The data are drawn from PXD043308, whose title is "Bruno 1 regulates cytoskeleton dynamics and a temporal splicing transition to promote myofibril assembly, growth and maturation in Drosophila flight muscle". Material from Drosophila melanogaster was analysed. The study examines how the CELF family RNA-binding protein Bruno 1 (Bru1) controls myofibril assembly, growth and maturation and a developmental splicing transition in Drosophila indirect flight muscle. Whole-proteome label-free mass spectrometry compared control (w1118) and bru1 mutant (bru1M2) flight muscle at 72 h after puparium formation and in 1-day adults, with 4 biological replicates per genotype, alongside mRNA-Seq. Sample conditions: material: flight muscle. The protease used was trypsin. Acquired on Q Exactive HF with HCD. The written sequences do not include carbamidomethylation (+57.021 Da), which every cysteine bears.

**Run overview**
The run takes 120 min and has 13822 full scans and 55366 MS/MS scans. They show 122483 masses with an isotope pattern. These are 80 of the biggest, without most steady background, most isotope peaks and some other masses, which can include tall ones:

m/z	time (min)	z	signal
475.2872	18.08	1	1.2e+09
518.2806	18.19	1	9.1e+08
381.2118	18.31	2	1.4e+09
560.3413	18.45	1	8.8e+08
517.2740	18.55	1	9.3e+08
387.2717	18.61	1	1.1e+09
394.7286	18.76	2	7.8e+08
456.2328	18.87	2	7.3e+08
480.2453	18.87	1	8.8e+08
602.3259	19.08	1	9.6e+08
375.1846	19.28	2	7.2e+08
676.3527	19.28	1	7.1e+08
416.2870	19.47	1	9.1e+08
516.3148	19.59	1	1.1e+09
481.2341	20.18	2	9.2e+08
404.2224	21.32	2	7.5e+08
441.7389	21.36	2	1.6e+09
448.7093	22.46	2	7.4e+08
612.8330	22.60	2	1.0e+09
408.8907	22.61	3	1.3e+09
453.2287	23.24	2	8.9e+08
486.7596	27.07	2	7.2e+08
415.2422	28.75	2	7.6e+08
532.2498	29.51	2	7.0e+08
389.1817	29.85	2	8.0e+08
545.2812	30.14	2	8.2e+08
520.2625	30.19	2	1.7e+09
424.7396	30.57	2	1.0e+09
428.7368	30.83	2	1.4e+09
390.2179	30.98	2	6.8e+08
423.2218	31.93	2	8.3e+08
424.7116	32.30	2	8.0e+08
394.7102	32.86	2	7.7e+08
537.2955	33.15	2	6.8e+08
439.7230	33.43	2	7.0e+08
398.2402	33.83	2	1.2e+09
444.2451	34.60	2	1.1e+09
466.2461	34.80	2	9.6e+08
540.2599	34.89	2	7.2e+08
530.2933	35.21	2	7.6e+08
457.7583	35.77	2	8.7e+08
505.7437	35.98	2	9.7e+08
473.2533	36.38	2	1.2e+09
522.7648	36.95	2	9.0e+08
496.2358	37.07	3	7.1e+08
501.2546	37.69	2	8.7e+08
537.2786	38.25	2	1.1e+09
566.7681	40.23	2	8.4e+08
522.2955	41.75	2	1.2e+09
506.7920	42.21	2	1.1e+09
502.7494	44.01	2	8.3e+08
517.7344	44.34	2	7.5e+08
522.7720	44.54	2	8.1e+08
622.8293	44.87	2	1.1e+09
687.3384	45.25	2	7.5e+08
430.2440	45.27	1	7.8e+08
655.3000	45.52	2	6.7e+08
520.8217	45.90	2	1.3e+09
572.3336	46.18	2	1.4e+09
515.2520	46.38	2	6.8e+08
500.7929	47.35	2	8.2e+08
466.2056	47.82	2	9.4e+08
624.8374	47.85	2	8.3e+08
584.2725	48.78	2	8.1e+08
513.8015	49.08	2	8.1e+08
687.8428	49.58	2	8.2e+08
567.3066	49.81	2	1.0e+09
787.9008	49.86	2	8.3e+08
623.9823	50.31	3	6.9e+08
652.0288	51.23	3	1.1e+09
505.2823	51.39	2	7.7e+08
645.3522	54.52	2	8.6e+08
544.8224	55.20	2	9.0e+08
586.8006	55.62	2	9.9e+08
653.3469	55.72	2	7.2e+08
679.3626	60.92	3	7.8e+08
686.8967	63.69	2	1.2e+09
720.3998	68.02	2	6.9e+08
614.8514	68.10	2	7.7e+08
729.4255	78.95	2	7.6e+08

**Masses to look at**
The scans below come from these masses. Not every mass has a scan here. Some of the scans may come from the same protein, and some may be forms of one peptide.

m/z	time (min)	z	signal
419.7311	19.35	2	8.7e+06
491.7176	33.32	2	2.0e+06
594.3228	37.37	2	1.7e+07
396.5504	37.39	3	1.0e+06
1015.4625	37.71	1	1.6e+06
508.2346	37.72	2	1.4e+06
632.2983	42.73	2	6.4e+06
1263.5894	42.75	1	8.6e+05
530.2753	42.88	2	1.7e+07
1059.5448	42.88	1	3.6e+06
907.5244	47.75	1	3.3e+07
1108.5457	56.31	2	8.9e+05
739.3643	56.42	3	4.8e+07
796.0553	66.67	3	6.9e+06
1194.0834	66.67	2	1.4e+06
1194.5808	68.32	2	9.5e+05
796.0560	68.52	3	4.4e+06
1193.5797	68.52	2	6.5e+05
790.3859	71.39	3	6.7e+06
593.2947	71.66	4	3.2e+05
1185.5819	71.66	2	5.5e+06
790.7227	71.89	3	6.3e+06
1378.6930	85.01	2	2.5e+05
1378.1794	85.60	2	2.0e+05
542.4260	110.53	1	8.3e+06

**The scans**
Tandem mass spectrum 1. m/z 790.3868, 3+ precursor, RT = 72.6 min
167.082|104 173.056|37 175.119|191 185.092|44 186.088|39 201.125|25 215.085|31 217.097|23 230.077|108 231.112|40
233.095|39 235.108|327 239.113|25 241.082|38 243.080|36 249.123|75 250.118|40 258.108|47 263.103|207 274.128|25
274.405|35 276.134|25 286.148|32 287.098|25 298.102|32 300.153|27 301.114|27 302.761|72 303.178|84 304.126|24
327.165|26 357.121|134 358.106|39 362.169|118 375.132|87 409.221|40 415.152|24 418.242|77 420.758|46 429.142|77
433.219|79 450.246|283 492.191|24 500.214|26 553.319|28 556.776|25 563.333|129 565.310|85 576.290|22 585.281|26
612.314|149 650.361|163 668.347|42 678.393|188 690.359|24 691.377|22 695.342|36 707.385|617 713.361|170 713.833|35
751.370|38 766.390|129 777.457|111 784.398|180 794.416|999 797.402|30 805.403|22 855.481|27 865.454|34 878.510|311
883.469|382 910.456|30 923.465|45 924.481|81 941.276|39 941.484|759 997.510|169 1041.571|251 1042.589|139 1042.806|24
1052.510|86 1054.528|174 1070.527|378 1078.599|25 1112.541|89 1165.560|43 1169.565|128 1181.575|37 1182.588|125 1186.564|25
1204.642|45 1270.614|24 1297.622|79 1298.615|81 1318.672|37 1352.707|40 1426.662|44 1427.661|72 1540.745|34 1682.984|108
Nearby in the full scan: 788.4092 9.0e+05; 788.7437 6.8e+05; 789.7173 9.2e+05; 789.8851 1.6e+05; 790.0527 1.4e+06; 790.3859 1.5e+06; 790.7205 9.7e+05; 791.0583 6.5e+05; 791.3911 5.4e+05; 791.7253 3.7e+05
Top candidate: [-17.0265]-QMDAVTAIGM[+15.9949]GLQGSLEDQLHR (0.90)
Peak labels:
y1 175.119
a2 215.085
b2 243.080
b3 358.106
b4 429.142
y4 553.319
y5 668.347
y6 797.402
y8 997.510
y9 1054.528
y10-NH3 1165.560
y10 1182.588
y12 1352.707

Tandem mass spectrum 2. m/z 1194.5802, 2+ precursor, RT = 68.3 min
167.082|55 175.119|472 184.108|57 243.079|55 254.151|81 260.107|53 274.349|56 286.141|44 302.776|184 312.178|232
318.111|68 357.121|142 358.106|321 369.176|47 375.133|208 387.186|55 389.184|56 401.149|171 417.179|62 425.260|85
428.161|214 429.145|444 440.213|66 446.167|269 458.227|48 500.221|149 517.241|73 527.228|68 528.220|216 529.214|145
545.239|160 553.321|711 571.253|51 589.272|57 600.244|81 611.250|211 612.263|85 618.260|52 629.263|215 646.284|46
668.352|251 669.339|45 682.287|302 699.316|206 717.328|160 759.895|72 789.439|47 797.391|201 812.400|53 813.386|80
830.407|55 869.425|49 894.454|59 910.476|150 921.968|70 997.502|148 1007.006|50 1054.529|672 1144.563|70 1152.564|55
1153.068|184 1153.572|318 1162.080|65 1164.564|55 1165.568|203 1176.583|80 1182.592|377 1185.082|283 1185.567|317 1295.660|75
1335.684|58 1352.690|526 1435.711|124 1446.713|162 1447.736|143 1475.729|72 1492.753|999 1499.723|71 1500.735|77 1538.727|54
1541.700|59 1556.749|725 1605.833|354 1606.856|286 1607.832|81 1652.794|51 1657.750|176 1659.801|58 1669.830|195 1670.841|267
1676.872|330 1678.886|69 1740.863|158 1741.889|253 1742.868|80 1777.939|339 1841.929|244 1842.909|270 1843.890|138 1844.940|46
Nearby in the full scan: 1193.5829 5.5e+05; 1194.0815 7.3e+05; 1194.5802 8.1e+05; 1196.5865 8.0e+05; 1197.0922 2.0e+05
Top candidate: QMDAVTAIGM[+15.9949]GLQGSLEDQLHR with an M+2 precursor (0.99)
Peak labels:
y1 175.119
b2-NH3 243.079
b2 260.107
internal-DAV 286.141
y2 312.178
internal-MDA 318.111
b3-H2O 357.121
b3-NH3 358.106
b3 375.133
internal-DAVT 387.186
internal-AIGM[+15.9949] 389.184
internal-MDAV 417.179
y3 425.260
b4-H2O 428.161
b4-NH3 429.145
b4 446.167
a5 517.241
b5-H2O 527.228
b5 545.239
y4 553.321
b6-NH3 629.263
b6 646.284
y5 668.352
b7-H2O 699.316
b7 717.328
y6 797.391
b8-H2O 812.400
b8-NH3 813.386
b8 830.407
b9-H2O 869.425
y7 910.476
y8 997.502
y9 1054.529
y10-H2O 1164.564
y10-NH3 1165.568
y10 1182.592
y11 1295.660
y12 1352.690
y14-CH4SO 1492.753
y13 1499.723
y13 13C 1500.735
y14-H2O 1538.727
y14 1556.749
y15-CH4SO 1605.833
y15-NH3 1652.794
y15 1669.830
y15 13C 1670.841
y16-CH4SO 1676.872
y16 1740.863
y17 1841.929

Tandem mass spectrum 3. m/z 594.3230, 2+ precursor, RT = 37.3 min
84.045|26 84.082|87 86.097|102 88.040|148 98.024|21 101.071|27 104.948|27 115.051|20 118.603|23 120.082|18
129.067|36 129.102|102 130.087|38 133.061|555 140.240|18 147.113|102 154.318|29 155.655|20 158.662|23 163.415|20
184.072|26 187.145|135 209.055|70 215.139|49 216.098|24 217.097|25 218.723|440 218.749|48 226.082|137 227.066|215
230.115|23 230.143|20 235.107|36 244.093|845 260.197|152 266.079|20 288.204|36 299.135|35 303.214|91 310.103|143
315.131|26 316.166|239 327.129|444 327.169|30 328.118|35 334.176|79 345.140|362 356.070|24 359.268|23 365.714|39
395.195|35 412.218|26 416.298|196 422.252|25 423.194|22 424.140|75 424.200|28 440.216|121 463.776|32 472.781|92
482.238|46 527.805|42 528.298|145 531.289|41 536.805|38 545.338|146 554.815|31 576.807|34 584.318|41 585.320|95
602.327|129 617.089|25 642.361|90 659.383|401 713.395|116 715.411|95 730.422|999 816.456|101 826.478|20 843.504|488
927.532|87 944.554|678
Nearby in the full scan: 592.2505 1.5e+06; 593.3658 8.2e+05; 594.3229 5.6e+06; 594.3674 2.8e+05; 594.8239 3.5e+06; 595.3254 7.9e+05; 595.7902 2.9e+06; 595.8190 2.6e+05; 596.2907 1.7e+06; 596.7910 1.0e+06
Top candidate: DQTLANELRK (0.99)
Peak labels:
immonium E-H2O 84.045
immonium K-NH3 84.082
immonium L/I 86.097
a1 88.040
immonium Q 101.071
y1-H2O 129.102
y1-NH3 130.087
y1 147.113
internal-TL-CO 187.145
internal-TL 215.139
a2 216.098
b2-H2O 226.082
b2-NH3 227.066
internal-QT 230.115
b2 244.093
y2 303.214
internal-ANE 315.131
b3-H2O 327.129
b3 345.140
y6++ 365.714
y3 416.298
y7++ 422.252
b4-H2O 440.216
y8-H2O++ 463.776
y8++ 472.781
y9-H2O++ 527.805
y9-NH3++ 528.298
y9++ 536.805
y4 545.338
precursor-H2O++ 585.320
y5-NH3 642.361
y5 659.383
y6-NH3 713.395
y6 730.422
y7-NH3 826.478
y7 843.504
y8-NH3 927.532
y8 944.554

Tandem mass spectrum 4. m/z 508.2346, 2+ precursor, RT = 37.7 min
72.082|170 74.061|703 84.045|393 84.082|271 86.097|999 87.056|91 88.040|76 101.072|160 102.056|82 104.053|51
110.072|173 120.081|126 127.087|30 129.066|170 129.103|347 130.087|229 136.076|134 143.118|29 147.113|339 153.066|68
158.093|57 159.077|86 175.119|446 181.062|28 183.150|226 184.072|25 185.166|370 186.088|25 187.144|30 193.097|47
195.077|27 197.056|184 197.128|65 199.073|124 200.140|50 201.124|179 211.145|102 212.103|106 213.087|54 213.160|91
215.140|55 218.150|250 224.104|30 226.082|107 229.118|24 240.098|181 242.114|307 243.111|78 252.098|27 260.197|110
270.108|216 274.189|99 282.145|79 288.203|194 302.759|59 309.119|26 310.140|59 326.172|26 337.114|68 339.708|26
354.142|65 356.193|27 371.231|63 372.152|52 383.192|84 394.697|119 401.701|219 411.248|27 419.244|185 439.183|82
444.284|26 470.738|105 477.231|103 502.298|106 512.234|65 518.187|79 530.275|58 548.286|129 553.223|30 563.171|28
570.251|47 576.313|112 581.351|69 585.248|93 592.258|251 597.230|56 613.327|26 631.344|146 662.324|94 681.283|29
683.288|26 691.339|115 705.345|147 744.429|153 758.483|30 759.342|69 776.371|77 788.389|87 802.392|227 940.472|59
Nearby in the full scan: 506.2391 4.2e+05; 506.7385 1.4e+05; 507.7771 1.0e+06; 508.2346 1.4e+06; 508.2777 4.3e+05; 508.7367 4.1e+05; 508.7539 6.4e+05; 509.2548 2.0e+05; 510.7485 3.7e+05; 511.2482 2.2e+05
Top candidate: [-17.0265]-QQNNEMLR (0.99)
Peak labels:
a1 84.045
immonium L/I 86.097
immonium N 87.056
immonium Q 101.072
immonium E 102.056
immonium M 104.053
y1-NH3 158.093
y1 175.119
a2 212.103
b2 240.098
y2 288.203
b3-NH3 337.114
b3 354.142
y3 419.244
y4-H2O 530.275
y4 548.286
b5 597.230
y5 662.324
y6-NH3 759.342
y6 776.371

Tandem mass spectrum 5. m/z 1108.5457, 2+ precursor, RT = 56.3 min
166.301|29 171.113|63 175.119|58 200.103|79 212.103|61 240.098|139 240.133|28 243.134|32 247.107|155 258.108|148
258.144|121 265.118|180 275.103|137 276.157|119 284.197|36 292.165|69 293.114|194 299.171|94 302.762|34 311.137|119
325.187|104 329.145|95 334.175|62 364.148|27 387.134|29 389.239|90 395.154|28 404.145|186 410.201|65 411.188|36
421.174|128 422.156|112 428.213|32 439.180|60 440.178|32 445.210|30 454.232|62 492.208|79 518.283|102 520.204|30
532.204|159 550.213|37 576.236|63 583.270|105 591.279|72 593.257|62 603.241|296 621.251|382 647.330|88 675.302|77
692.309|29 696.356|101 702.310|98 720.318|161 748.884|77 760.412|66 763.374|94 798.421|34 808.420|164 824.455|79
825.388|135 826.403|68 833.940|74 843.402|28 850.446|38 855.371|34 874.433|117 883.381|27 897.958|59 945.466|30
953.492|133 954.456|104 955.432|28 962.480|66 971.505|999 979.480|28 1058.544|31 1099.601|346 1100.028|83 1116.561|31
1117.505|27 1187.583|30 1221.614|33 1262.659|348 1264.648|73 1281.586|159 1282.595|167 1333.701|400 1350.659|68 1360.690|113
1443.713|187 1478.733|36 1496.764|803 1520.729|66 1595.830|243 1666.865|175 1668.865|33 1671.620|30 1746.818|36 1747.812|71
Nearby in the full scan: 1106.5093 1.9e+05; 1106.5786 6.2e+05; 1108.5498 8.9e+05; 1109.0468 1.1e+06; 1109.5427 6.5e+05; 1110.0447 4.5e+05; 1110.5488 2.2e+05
Top candidate: EYEQAVYAYKPNIEELEK (0.99)
Peak labels:
internal-AV 171.113
internal-QA 200.103
internal-PN 212.103
internal-EQ-H2O 240.098
internal-IE 243.134
internal-EQ 258.108
y2-H2O 258.144
a2 265.118
b2-H2O 275.103
y2 276.157
internal-YK 292.165
b2 293.114
internal-QAV 299.171
internal-EQA-H2O 311.137
internal-PNI 325.187
internal-EQA 329.145
internal-AVY 334.175
y3 389.239
b3-H2O 404.145
internal-YEQ 421.174
b3 422.156
internal-EQAV 428.213
internal-PNIE 454.232
internal-YEQA 492.208
y4 518.283
b4-H2O 532.204
b4 550.213
internal-PNIEE 583.270
a5 593.257
b5-H2O 603.241
b5 621.251
y5 647.330
internal-PNIEEL 696.356
b6-H2O 702.310
b6 720.318
y12++ 748.884
y6 760.412
y13++ 798.421
y14++ 833.940
b7 883.381
y15++ 897.958
y8-H2O 953.492
y16++ 962.480
y8 971.505
y9 1099.601
precursor-NH3++ 1100.028
y10 1262.659
y11 1333.701
y12-H2O 1478.733
y12 1496.764
y13 1595.830
y14 1666.865

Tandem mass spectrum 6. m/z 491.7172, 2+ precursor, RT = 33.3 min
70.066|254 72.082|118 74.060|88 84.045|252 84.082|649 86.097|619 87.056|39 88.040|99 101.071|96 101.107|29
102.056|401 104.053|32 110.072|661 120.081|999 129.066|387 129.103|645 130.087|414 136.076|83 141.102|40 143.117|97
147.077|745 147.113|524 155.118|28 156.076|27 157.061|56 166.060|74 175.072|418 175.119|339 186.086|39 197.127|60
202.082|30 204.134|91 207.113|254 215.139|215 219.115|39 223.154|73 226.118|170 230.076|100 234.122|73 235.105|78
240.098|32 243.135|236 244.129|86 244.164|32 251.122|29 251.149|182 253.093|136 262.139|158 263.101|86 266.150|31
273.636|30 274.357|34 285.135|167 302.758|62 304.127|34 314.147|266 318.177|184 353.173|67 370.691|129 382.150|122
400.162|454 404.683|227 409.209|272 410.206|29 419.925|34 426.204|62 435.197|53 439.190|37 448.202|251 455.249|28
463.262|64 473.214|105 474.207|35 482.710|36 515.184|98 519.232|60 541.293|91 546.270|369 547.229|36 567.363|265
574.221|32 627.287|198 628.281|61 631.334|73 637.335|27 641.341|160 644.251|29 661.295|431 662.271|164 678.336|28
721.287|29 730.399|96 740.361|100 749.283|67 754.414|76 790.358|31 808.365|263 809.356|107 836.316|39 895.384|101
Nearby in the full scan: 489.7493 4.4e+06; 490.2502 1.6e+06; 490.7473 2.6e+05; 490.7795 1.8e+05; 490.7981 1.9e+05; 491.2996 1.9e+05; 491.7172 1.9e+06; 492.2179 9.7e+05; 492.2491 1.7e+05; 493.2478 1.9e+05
Top candidate: SSFN[+0.9840]HFDK (0.99)
Peak labels:
immonium K-NH3 84.082
immonium D 88.040
immonium K 101.107
immonium H 110.072
immonium F 120.081
y1-H2O 129.103
y1-NH3 130.087
a2 147.077
y1 147.113
b2-H2O 157.061
b2 175.072
y2-H2O 244.129
y2 262.139
y4++ 273.636
b3-H2O 304.127
internal-FN[+0.9840]H 400.162
y6++ 404.683
y3 409.209
y7-H2O++ 439.190
y7++ 448.202
precursor-H2O++ 482.710
y4 546.270
internal-FN[+0.9840]HF 547.229
b5 574.221
y5 661.295
b6 721.287
y6-H2O 790.358
y6 808.365
b7 836.316
y7 895.384

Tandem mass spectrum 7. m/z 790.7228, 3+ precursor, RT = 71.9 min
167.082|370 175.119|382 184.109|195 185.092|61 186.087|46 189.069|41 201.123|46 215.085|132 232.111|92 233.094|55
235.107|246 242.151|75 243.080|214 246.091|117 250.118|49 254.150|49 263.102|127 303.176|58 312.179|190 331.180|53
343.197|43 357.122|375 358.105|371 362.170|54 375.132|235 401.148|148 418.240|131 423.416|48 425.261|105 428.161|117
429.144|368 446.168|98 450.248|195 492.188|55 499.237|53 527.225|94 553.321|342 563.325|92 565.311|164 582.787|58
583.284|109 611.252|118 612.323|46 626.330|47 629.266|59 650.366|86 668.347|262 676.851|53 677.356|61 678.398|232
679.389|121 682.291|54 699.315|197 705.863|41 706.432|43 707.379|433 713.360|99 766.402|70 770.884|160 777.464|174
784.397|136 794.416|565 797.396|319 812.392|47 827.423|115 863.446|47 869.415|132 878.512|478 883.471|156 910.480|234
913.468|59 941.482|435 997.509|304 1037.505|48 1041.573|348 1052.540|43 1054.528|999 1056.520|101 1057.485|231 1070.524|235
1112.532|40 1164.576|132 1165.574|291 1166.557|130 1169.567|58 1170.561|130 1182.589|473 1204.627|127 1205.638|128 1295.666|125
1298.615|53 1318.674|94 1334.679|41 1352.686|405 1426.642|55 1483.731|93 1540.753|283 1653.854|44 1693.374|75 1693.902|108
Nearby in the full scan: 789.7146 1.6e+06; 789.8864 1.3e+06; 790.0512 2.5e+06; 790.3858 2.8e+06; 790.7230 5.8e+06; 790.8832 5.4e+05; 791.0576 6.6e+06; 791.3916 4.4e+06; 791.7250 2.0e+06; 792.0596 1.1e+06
Relative to scan 1, this peptide measures about 1.01 Da heavier. Shared peaks include that scan's y1, y4, y5, y6, y8, y9, y10 and y12.
Top candidate: QMDAVTAIGMGLQGSLEDQLHR (0.99)
Peak labels:
y1 175.119
internal-QG 186.087
internal-GM 189.069
internal-VT 201.123
a2 232.111
internal-LQ 242.151
b2-NH3 243.080
internal-GMG 246.091
y2 312.179
internal-AVTA 343.197
b3-H2O 357.122
b3-NH3 358.105
b3 375.132
y3 425.261
b4-H2O 428.161
b4-NH3 429.144
b4 446.168
b5-H2O 527.225
y4 553.321
y10-H2O++ 582.787
y10-NH3++ 583.284
b6-NH3 629.266
y5 668.347
y12++ 676.851
y12++ 13C 677.356
b7-H2O 699.315
y14++ 770.884
y6 797.396
b8-H2O 812.392
y15++ 827.423
b9-H2O 869.415
y7 910.480
y17++ 913.468
y8 997.509
y9-NH3 1037.505
y9 1054.528
b11-H2O 1057.485
y21-H2O++ 1112.532
y10-H2O 1164.576
y10-NH3 1165.574
b12-H2O 1170.561
y10 1182.589
y11 1295.666
b13-H2O 1298.615
y12-H2O 1334.679
y12 1352.686
y13 1483.731
y14 1540.753
y15 1653.854

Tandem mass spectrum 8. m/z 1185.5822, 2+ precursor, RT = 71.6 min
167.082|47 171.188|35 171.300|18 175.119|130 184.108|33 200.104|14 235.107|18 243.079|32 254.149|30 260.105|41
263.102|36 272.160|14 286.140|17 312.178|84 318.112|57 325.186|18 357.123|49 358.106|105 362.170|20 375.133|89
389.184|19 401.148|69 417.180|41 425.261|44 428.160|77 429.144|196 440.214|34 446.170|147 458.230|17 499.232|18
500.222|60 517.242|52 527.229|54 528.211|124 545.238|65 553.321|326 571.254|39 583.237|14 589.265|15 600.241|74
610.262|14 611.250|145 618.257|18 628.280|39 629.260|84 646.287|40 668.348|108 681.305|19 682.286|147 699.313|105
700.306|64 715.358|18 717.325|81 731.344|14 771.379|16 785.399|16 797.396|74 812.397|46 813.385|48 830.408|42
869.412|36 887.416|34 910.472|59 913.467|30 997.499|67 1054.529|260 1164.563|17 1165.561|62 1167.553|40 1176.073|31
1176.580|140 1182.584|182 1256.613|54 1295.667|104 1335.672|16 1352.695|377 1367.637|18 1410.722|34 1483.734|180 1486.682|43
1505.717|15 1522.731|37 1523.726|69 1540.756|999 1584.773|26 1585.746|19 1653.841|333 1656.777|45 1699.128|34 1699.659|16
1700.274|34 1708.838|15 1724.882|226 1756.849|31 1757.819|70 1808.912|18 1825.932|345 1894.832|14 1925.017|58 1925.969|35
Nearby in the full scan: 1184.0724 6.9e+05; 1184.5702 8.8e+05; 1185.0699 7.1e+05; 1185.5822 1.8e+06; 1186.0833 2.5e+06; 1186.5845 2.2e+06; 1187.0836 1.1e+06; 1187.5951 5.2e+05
The same neutral mass as scan 7, at another charge and at about the same time. Recurring here: scan 7's y9, y10, y11, y12, y13, y14, y15 and y17++.
Top candidate: QMDAVTAIGMGLQGSLEDQLHR (0.99)
Peak labels:
y1 175.119
b2-NH3 243.079
internal-AVT-H2O 254.149
b2 260.105
internal-AVT 272.160
internal-DAV 286.140
y2 312.178
internal-MDA 318.112
b3-H2O 357.123
b3-NH3 358.106
b3 375.133
internal-MDAV 417.180
y3 425.261
b4-H2O 428.160
b4-NH3 429.144
b4 446.170
a5 517.242
b5-H2O 527.229
b5-NH3 528.211
b5 545.238
y4 553.321
b6-H2O 628.280
b6-NH3 629.260
b6 646.287
y5 668.348
b7-H2O 699.313
b7 717.325
y6 797.396
b8-H2O 812.397
b8-NH3 813.385
b8 830.408
b9-H2O 869.412
y7 910.472
y17++ 913.467
y8 997.499
y9 1054.529
y10-H2O 1164.563
y10-NH3 1165.561
precursor-H2O++ 1176.580
y10 1182.584
y11 1295.667
y12-NH3 1335.672
y12 1352.695
y13 1483.734
y14-H2O 1522.731
y14-NH3 1523.726
y14 1540.756
y15 1653.841
y16 1724.882
y17-NH3 1808.912
y17 1825.932

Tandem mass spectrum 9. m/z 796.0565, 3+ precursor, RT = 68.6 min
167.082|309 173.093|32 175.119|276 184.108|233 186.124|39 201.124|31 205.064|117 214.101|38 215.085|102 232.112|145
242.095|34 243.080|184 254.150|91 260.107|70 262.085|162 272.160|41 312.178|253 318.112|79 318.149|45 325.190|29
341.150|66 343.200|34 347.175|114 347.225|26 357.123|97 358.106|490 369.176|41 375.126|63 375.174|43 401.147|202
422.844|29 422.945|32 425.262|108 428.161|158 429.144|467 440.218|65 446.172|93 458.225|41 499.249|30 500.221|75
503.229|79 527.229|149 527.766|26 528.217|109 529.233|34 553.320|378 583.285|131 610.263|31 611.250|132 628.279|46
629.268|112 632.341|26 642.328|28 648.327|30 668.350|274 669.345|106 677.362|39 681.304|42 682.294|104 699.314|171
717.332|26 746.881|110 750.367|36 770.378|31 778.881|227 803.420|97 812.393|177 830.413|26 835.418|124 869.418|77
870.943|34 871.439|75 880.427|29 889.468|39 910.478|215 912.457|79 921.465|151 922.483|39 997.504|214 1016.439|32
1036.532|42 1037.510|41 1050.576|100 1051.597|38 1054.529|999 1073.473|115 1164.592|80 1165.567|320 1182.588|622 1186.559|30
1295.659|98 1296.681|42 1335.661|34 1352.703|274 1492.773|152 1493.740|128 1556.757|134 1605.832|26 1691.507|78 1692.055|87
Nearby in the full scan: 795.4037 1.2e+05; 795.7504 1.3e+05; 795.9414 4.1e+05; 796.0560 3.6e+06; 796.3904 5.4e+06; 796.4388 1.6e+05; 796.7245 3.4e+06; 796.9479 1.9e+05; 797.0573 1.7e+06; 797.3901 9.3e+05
Relative to scan 8, the neutral mass is about 16.00 Da heavier. The peaks in common include scan 8's y4, y5, y7, y8, y9, y10, y11 and y12. Shifted by that mass, divided by the ion's charge: scan 8's y14 to 1556.757, y17++ to 921.465.
Top candidate: QMDAVTAIGM[+15.9949]GLQGSLEDQLHR (0.99)
Peak labels:
internal-TA 173.093
y1 175.119
internal-VT 201.124
internal-GM[+15.9949] 205.064
a2 232.112
b2-H2O 242.095
b2-NH3 243.080
internal-AVT-H2O 254.150
b2 260.107
internal-GM[+15.9949]G 262.085
internal-AVT 272.160
y2 312.178
internal-MDA 318.112
internal-IGM[+15.9949] 318.149
internal-AVTA 343.200
b3-H2O 357.123
b3-NH3 358.106
b3 375.126
y3 425.262
b4-H2O 428.161
b4-NH3 429.144
b4 446.172
y8++ 499.249
b5-H2O 527.229
y9++ 527.766
b5-NH3 528.217
y4 553.320
y10-NH3++ 583.285
b6-H2O 628.279
b6-NH3 629.268
y11++ 648.327
y5 668.350
b7-H2O 699.314
b7 717.332
y14-CH4SO++ 746.881
y13++ 750.367
y14-NH3++ 770.378
y14++ 778.881
y15-CH4SO++ 803.420
b8-H2O 812.393
b8 830.413
y15++ 835.418
b9-H2O 869.418
y16++ 870.943
y17-CH4SO++ 889.468
y7 910.478
y17-H2O++ 912.457
y17++ 921.465
y8 997.504
b10-H2O 1016.439
y9-H2O 1036.532
y9-NH3 1037.510
y9 1054.529
b11-H2O 1073.473
y10-H2O 1164.592
y10-NH3 1165.567
y10 1182.588
b12-H2O 1186.559
y11 1295.659
y12-NH3 1335.661
y12 1352.703
y14 1556.757
y15-CH4SO 1605.832

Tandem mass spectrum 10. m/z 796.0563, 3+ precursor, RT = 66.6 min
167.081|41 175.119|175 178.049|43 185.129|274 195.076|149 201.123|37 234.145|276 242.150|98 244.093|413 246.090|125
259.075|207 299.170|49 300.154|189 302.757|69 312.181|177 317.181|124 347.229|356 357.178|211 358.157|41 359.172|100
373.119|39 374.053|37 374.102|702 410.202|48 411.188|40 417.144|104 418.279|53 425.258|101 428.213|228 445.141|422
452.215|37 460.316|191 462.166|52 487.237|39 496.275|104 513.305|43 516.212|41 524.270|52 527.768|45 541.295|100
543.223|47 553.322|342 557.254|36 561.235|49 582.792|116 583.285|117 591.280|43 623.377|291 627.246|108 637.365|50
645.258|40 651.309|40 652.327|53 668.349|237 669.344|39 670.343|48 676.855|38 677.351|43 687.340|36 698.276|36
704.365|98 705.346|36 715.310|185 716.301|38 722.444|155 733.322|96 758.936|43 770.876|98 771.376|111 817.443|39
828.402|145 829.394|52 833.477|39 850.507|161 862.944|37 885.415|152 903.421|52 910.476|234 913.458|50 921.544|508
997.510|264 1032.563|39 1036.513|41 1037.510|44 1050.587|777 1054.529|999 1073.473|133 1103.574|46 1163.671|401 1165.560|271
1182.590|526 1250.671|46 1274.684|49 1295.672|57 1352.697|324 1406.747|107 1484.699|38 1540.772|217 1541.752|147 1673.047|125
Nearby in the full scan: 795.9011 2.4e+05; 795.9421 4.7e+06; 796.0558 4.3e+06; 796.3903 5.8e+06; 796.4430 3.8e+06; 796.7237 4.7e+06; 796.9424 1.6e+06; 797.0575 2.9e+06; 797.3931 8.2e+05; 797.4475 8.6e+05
The same precursor as scan 9, but 2 min earlier. A modification may sit on another residue here, which would move the fragments between the two sites. The peaks in common include that scan's y5, y7, y8, y9, y9++, y10, y11 and y12.
Top candidate: QM[+15.9949]DAVTAIGMGLQGSLEDQLHR (0.99)
Peak labels:
y1 175.119
internal-VT 201.123
internal-LQ 242.150
internal-DQ 244.093
internal-GMG 246.090
b2-NH3 259.075
internal-GLQ 299.170
y2 312.181
internal-DQL 357.178
b3-H2O 373.119
b3-NH3 374.102
y3 425.258
b4-NH3 445.141
b4 462.166
y9++ 527.768
b5-H2O 543.223
y4 553.322
b5 561.235
y10-H2O++ 582.792
y10-NH3++ 583.285
b6-NH3 645.258
y5 668.349
y12++ 676.855
y12++ 13C 677.351
b7-H2O 715.310
b7-NH3 716.301
b7 733.322
y14++ 770.876
y14++ 13C 771.376
b8-H2O 828.402
y16++ 862.944
b9-H2O 885.415
b9 903.421
y7 910.476
y17++ 913.458
y8 997.510
y9-H2O 1036.513
y9-NH3 1037.510
y9 1054.529
b11-H2O 1073.473
y10-NH3 1165.560
y10 1182.590
y11 1295.672
y12 1352.697
y14 1540.772
Looks chimeric with: ALDQLEAQVYILSK/2 at m/z 795.94, with b2 185.129, y2 234.145, b3 300.154, y3 347.229, b4 428.213, y4 460.316, y5 623.377, b6 670.343, y6 722.444, y7 850.507, y8 921.544, y9 1050.587, y10 1163.671

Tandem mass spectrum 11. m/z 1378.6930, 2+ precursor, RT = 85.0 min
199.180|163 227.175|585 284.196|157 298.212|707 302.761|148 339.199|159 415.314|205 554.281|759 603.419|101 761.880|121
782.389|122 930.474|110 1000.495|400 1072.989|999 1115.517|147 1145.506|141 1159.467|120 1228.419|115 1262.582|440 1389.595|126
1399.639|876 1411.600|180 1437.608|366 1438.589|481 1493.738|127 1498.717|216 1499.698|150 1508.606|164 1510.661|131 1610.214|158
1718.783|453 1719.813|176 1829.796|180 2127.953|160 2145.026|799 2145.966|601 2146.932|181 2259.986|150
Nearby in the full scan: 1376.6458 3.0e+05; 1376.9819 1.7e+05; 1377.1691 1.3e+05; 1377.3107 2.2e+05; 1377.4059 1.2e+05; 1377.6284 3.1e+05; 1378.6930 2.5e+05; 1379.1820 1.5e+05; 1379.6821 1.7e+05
Top candidate: ILAVVDPNNTGYVHFDAFLDFMTR with an M+1 precursor (0.90)
Peak labels:
a2 199.180
b2 227.175
internal-LAV 284.196
b3 298.212
y4 554.281
y6 782.389
y8 1000.495
y18++ 1072.989
y9 1115.517
y10 1262.582
y11 1399.639
y12 1498.717
y14 1718.783
y18-NH3 2127.953
y18 2145.026
y19 2259.986

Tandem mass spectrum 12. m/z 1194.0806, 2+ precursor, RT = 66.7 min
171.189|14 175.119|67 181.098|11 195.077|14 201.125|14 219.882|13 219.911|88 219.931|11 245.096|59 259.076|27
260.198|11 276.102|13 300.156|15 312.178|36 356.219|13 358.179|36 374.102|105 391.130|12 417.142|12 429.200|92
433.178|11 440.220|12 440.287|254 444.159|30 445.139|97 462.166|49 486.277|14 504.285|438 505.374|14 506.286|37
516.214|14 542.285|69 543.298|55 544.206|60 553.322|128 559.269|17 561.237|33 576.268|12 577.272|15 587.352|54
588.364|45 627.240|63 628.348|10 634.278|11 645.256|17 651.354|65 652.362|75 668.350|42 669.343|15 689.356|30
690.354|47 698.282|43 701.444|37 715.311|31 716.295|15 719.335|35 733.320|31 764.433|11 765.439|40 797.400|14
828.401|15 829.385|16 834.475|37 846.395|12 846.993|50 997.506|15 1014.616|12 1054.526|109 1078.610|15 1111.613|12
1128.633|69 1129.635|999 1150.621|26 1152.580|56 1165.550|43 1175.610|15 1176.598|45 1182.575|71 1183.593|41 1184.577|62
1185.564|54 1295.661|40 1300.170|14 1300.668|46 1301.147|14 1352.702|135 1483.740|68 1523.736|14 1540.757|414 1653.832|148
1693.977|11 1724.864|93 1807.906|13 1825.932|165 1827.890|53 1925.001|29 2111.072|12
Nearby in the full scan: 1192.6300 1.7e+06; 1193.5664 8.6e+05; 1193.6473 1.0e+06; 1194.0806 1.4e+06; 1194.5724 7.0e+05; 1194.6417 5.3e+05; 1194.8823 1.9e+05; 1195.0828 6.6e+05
Top candidate: QM[+15.9949]DAVTAIGMGLQGSLEDQLHR with an M+1 precursor (0.99)
Peak labels:
y1 175.119
b2-NH3 259.076
b2 276.102
y2 312.178
b3-NH3 374.102
b3 391.130
internal-M[+15.9949]DAV 433.178
b4-H2O 444.159
b4-NH3 445.139
b4 462.166
b5-NH3 544.206
y4 553.322
b5 561.237
b6-NH3 645.256
y5 668.350
b7-H2O 715.311
b7-NH3 716.295
b7 733.320
y6 797.400
b8-H2O 828.401
b8-NH3 829.385
b8 846.395
y8 997.506
y9 1054.526
y10-NH3 1165.550
y10 1182.575
precursor-H2O++ 1184.577
y11 1295.661
y12 1352.702
y13 1483.740
y14-NH3 1523.736
y14 1540.757
y15 1653.832
y16 1724.864
y17-H2O 1807.906
y17 1825.932
y18 1925.001
y20 2111.072

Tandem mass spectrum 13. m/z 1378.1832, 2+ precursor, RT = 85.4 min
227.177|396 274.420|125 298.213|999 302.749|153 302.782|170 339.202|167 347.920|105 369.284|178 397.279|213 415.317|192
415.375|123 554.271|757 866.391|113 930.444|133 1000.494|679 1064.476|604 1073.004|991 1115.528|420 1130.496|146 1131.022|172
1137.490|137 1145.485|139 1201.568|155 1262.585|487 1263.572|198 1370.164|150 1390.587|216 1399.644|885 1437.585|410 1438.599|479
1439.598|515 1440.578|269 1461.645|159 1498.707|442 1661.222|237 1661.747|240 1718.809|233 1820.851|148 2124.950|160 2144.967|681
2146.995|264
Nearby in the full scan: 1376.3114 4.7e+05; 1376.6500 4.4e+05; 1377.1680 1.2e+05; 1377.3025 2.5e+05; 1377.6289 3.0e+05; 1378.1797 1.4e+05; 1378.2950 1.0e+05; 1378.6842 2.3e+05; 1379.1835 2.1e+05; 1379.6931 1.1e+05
Top candidate: ILAVVDPNNTGYVHFDAFLDFMTR (0.99)
Peak labels:
b2 227.177
b3 298.213
a4 369.284
b4 397.279
y4 554.271
y8 1000.494
y18-NH3++ 1064.476
y18++ 1073.004
y9 1115.528
y19++ 1130.496
y10 1262.585
y11 1399.644
y12 1498.707
y13 1661.747
y14 1718.809
y18 2144.967

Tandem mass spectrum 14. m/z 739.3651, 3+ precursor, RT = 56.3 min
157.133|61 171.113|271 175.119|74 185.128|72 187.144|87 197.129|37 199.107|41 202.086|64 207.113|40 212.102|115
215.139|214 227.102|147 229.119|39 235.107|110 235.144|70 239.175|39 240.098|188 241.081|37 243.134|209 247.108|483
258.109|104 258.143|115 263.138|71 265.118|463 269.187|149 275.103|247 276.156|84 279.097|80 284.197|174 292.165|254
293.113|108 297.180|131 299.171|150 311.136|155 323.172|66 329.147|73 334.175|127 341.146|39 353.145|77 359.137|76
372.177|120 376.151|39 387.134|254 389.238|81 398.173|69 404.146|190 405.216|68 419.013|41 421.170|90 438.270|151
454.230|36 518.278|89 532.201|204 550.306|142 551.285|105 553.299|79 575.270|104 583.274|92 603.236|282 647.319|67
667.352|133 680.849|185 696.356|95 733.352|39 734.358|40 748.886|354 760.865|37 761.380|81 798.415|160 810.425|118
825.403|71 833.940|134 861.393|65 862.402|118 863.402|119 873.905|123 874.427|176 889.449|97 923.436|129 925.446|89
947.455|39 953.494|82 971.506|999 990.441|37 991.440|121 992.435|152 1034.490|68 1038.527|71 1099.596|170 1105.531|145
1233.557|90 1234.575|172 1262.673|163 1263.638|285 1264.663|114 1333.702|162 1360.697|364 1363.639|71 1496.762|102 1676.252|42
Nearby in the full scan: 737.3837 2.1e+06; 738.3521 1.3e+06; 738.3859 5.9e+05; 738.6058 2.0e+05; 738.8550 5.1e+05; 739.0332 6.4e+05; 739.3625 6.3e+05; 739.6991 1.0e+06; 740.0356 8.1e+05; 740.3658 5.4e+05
Same neutral mass as scan 5, at another charge and at about the same time. Recurring here: that scan's y8, y9, y10, y11, y12, y12++, y13++ and y14++.
Top candidate: EYEQAVYAYKPNIEELEK (0.99)
Peak labels:
y2-H2O 258.143
a2 265.118
b2-H2O 275.103
y2 276.156
b2 293.113
internal-QAV 299.171
internal-EQA-H2O 311.136
internal-EQA 329.147
internal-AVY 334.175
internal-IEE 372.177
y3 389.238
internal-YAY 398.173
b3-H2O 404.146
internal-AVYA 405.216
internal-YEQ 421.170
internal-PNIE 454.230
y4 518.278
b4-H2O 532.201
y9++ 550.306
internal-PNIEE 583.274
b5-H2O 603.236
y5 647.319
y11++ 667.352
internal-PNIEEL 696.356
precursor-H2O+++ 733.352
y12++ 748.886
y13++ 798.415
y14++ 833.940
y15-NH3++ 889.449
y8-H2O 953.494
y8 971.506
y9 1099.596
y10 1262.673
y11 1333.702
y12 1496.762

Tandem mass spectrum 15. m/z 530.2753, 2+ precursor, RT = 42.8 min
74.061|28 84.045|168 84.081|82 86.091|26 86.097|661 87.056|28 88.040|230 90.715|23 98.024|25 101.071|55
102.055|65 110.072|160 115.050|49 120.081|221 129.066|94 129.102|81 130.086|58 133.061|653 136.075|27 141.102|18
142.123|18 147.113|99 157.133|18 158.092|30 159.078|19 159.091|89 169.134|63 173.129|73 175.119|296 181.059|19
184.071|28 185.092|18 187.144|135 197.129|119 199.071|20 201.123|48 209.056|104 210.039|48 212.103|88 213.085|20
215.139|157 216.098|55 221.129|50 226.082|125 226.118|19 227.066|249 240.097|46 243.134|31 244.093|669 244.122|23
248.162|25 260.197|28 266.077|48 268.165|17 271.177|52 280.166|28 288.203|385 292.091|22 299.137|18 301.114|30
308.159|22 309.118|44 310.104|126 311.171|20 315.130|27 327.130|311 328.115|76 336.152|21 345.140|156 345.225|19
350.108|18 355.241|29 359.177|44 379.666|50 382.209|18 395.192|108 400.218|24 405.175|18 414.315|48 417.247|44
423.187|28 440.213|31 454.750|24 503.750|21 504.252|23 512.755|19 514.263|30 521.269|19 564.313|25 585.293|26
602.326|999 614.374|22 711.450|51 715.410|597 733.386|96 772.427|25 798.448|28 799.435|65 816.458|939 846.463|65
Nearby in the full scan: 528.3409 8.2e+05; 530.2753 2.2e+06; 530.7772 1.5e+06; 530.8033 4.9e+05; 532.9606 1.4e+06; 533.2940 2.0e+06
Relative to scan 3, this peptide measures about 128.10 Da lighter. Recurring here: scan 3's b2 and b3. Moved by the same mass: scan 3's y2 to 175.119 (y1 here), y3 to 288.203 (y2 here), y4 to 417.247 (y3 here), y6 to 602.326 (y5 here), y7 to 715.410 (y6 here).
Top candidate: DQTLANELR (0.99)
Peak labels:
immonium T 74.061
immonium E-H2O 84.045
immonium L/I 86.097
immonium N 87.056
a1 88.040
immonium Q 101.071
immonium E 102.055
y1-NH3 158.092
y1 175.119
internal-TL-CO 187.144
internal-TL-H2O 197.129
internal-TL 215.139
a2 216.098
b2-H2O 226.082
b2-NH3 227.066
internal-EL 243.134
b2 244.093
y2-NH3 271.177
y2 288.203
internal-ANE 315.130
b3-H2O 327.130
b3-NH3 328.115
b3 345.140
y3-NH3 400.218
y3 417.247
b4-H2O 440.213
y4-NH3 514.263
precursor-H2O++ 521.269
y5 602.326
y6 715.410
y7-H2O 798.448
y7-NH3 799.435
y7 816.458

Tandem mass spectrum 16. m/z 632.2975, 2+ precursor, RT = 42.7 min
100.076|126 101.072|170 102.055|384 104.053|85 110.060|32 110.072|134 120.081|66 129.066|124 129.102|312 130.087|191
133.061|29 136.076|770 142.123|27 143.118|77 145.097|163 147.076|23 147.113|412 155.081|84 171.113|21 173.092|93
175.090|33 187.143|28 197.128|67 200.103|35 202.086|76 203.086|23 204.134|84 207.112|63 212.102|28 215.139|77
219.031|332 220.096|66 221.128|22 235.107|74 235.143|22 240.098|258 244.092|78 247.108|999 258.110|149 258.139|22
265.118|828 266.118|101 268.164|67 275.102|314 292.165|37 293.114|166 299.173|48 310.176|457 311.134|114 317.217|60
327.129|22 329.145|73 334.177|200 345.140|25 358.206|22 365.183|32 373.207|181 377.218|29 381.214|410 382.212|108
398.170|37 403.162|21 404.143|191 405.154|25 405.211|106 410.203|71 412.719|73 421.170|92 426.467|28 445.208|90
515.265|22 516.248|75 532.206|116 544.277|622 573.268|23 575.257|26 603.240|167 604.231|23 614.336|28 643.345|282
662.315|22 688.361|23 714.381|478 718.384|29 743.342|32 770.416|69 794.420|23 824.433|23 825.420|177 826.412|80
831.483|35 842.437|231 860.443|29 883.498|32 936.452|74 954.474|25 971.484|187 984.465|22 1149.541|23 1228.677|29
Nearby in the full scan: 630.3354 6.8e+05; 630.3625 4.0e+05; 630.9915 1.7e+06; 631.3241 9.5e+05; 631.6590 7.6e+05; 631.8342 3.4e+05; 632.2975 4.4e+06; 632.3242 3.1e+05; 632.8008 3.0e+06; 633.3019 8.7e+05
Compared with scan 14, this peptide measures about 952.49 Da lighter. Recurring here: scan 14's b2. Moved by the same mass: that scan's y10 to 310.176 (y2 here), y11 to 381.214 (y3 here), y12 to 544.277 (y4 here).
Top candidate: EYEQAVYAYK (0.99)
Peak labels:
immonium Q 101.072
a1 102.055
y1-H2O 129.102
y1-NH3 130.087
immonium Y 136.076
internal-AV-CO 143.118
y1 147.113
internal-AV 171.113
internal-QA 200.103
internal-YA-CO 207.112
internal-YA 235.107
internal-EQ-H2O 240.098
internal-EQ 258.110
a2 265.118
b2-H2O 275.102
y2-H2O 292.165
b2 293.114
internal-QAV 299.173
y2 310.176
internal-EQA-H2O 311.134
internal-EQA 329.145
internal-AVY 334.177
y3 381.214
internal-YAY 398.170
internal-YEQ-H2O 403.162
b3-H2O 404.143
internal-AVYA 405.211
internal-YEQ 421.170
b4-H2O 532.206
y4 544.277
b5-H2O 603.240
y5 643.345
y6 714.381
y7-NH3 825.420
y7 842.437
y8 971.484

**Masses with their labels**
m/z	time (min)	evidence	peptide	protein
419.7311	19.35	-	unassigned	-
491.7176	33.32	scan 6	SSFN[+0.9840]HFDK	Actn
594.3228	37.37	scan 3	DQTLANELRK	Actn
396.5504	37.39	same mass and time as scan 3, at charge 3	DQTLANELRK	Actn
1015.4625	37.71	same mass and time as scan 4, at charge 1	[-17.0265]-QQNNEMLR	Actn
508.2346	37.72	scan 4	[-17.0265]-QQNNEMLR	Actn
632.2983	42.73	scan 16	EYEQAVYAYK	Actn
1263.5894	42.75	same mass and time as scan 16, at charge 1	EYEQAVYAYK	Actn
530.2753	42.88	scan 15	DQTLANELR	Actn
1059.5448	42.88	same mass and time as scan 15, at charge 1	DQTLANELR	Actn
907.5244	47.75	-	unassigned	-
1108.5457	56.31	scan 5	EYEQAVYAYKPNIEELEK	Actn
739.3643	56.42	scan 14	EYEQAVYAYKPNIEELEK	Actn
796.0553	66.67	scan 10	QM[+15.9949]DAVTAIGMGLQGSLEDQLHR	Actn
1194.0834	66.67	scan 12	QM[+15.9949]DAVTAIGMGLQGSLEDQLHR with an M+1 precursor	Actn
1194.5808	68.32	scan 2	QMDAVTAIGM[+15.9949]GLQGSLEDQLHR with an M+2 precursor	Actn
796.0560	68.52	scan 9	QMDAVTAIGM[+15.9949]GLQGSLEDQLHR	Actn
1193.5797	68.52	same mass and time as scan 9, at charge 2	QMDAVTAIGM[+15.9949]GLQGSLEDQLHR	Actn
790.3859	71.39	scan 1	[-17.0265]-QMDAVTAIGM[+15.9949]GLQGSLEDQLHR	Actn
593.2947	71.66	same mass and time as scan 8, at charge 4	QMDAVTAIGMGLQGSLEDQLHR	Actn
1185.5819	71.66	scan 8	QMDAVTAIGMGLQGSLEDQLHR	Actn
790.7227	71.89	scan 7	QMDAVTAIGMGLQGSLEDQLHR	Actn
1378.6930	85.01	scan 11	ILAVVDPNNTGYVHFDAFLDFMTR with an M+1 precursor	Actn
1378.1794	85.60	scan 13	ILAVVDPNNTGYVHFDAFLDFMTR	Actn
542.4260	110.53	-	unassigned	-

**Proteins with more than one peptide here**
- Scans 1, 2, 3, 4, 5, 6, 7, 8, 9, 10, 11, 12, 13, 14, 15 and 16: 8 peptides of Alpha-actinin, sarcomeric (Actn, P18091). These scans cover residues 647-664, 681-702, 705-722, 785-792 and 827-850 of its 924 residues.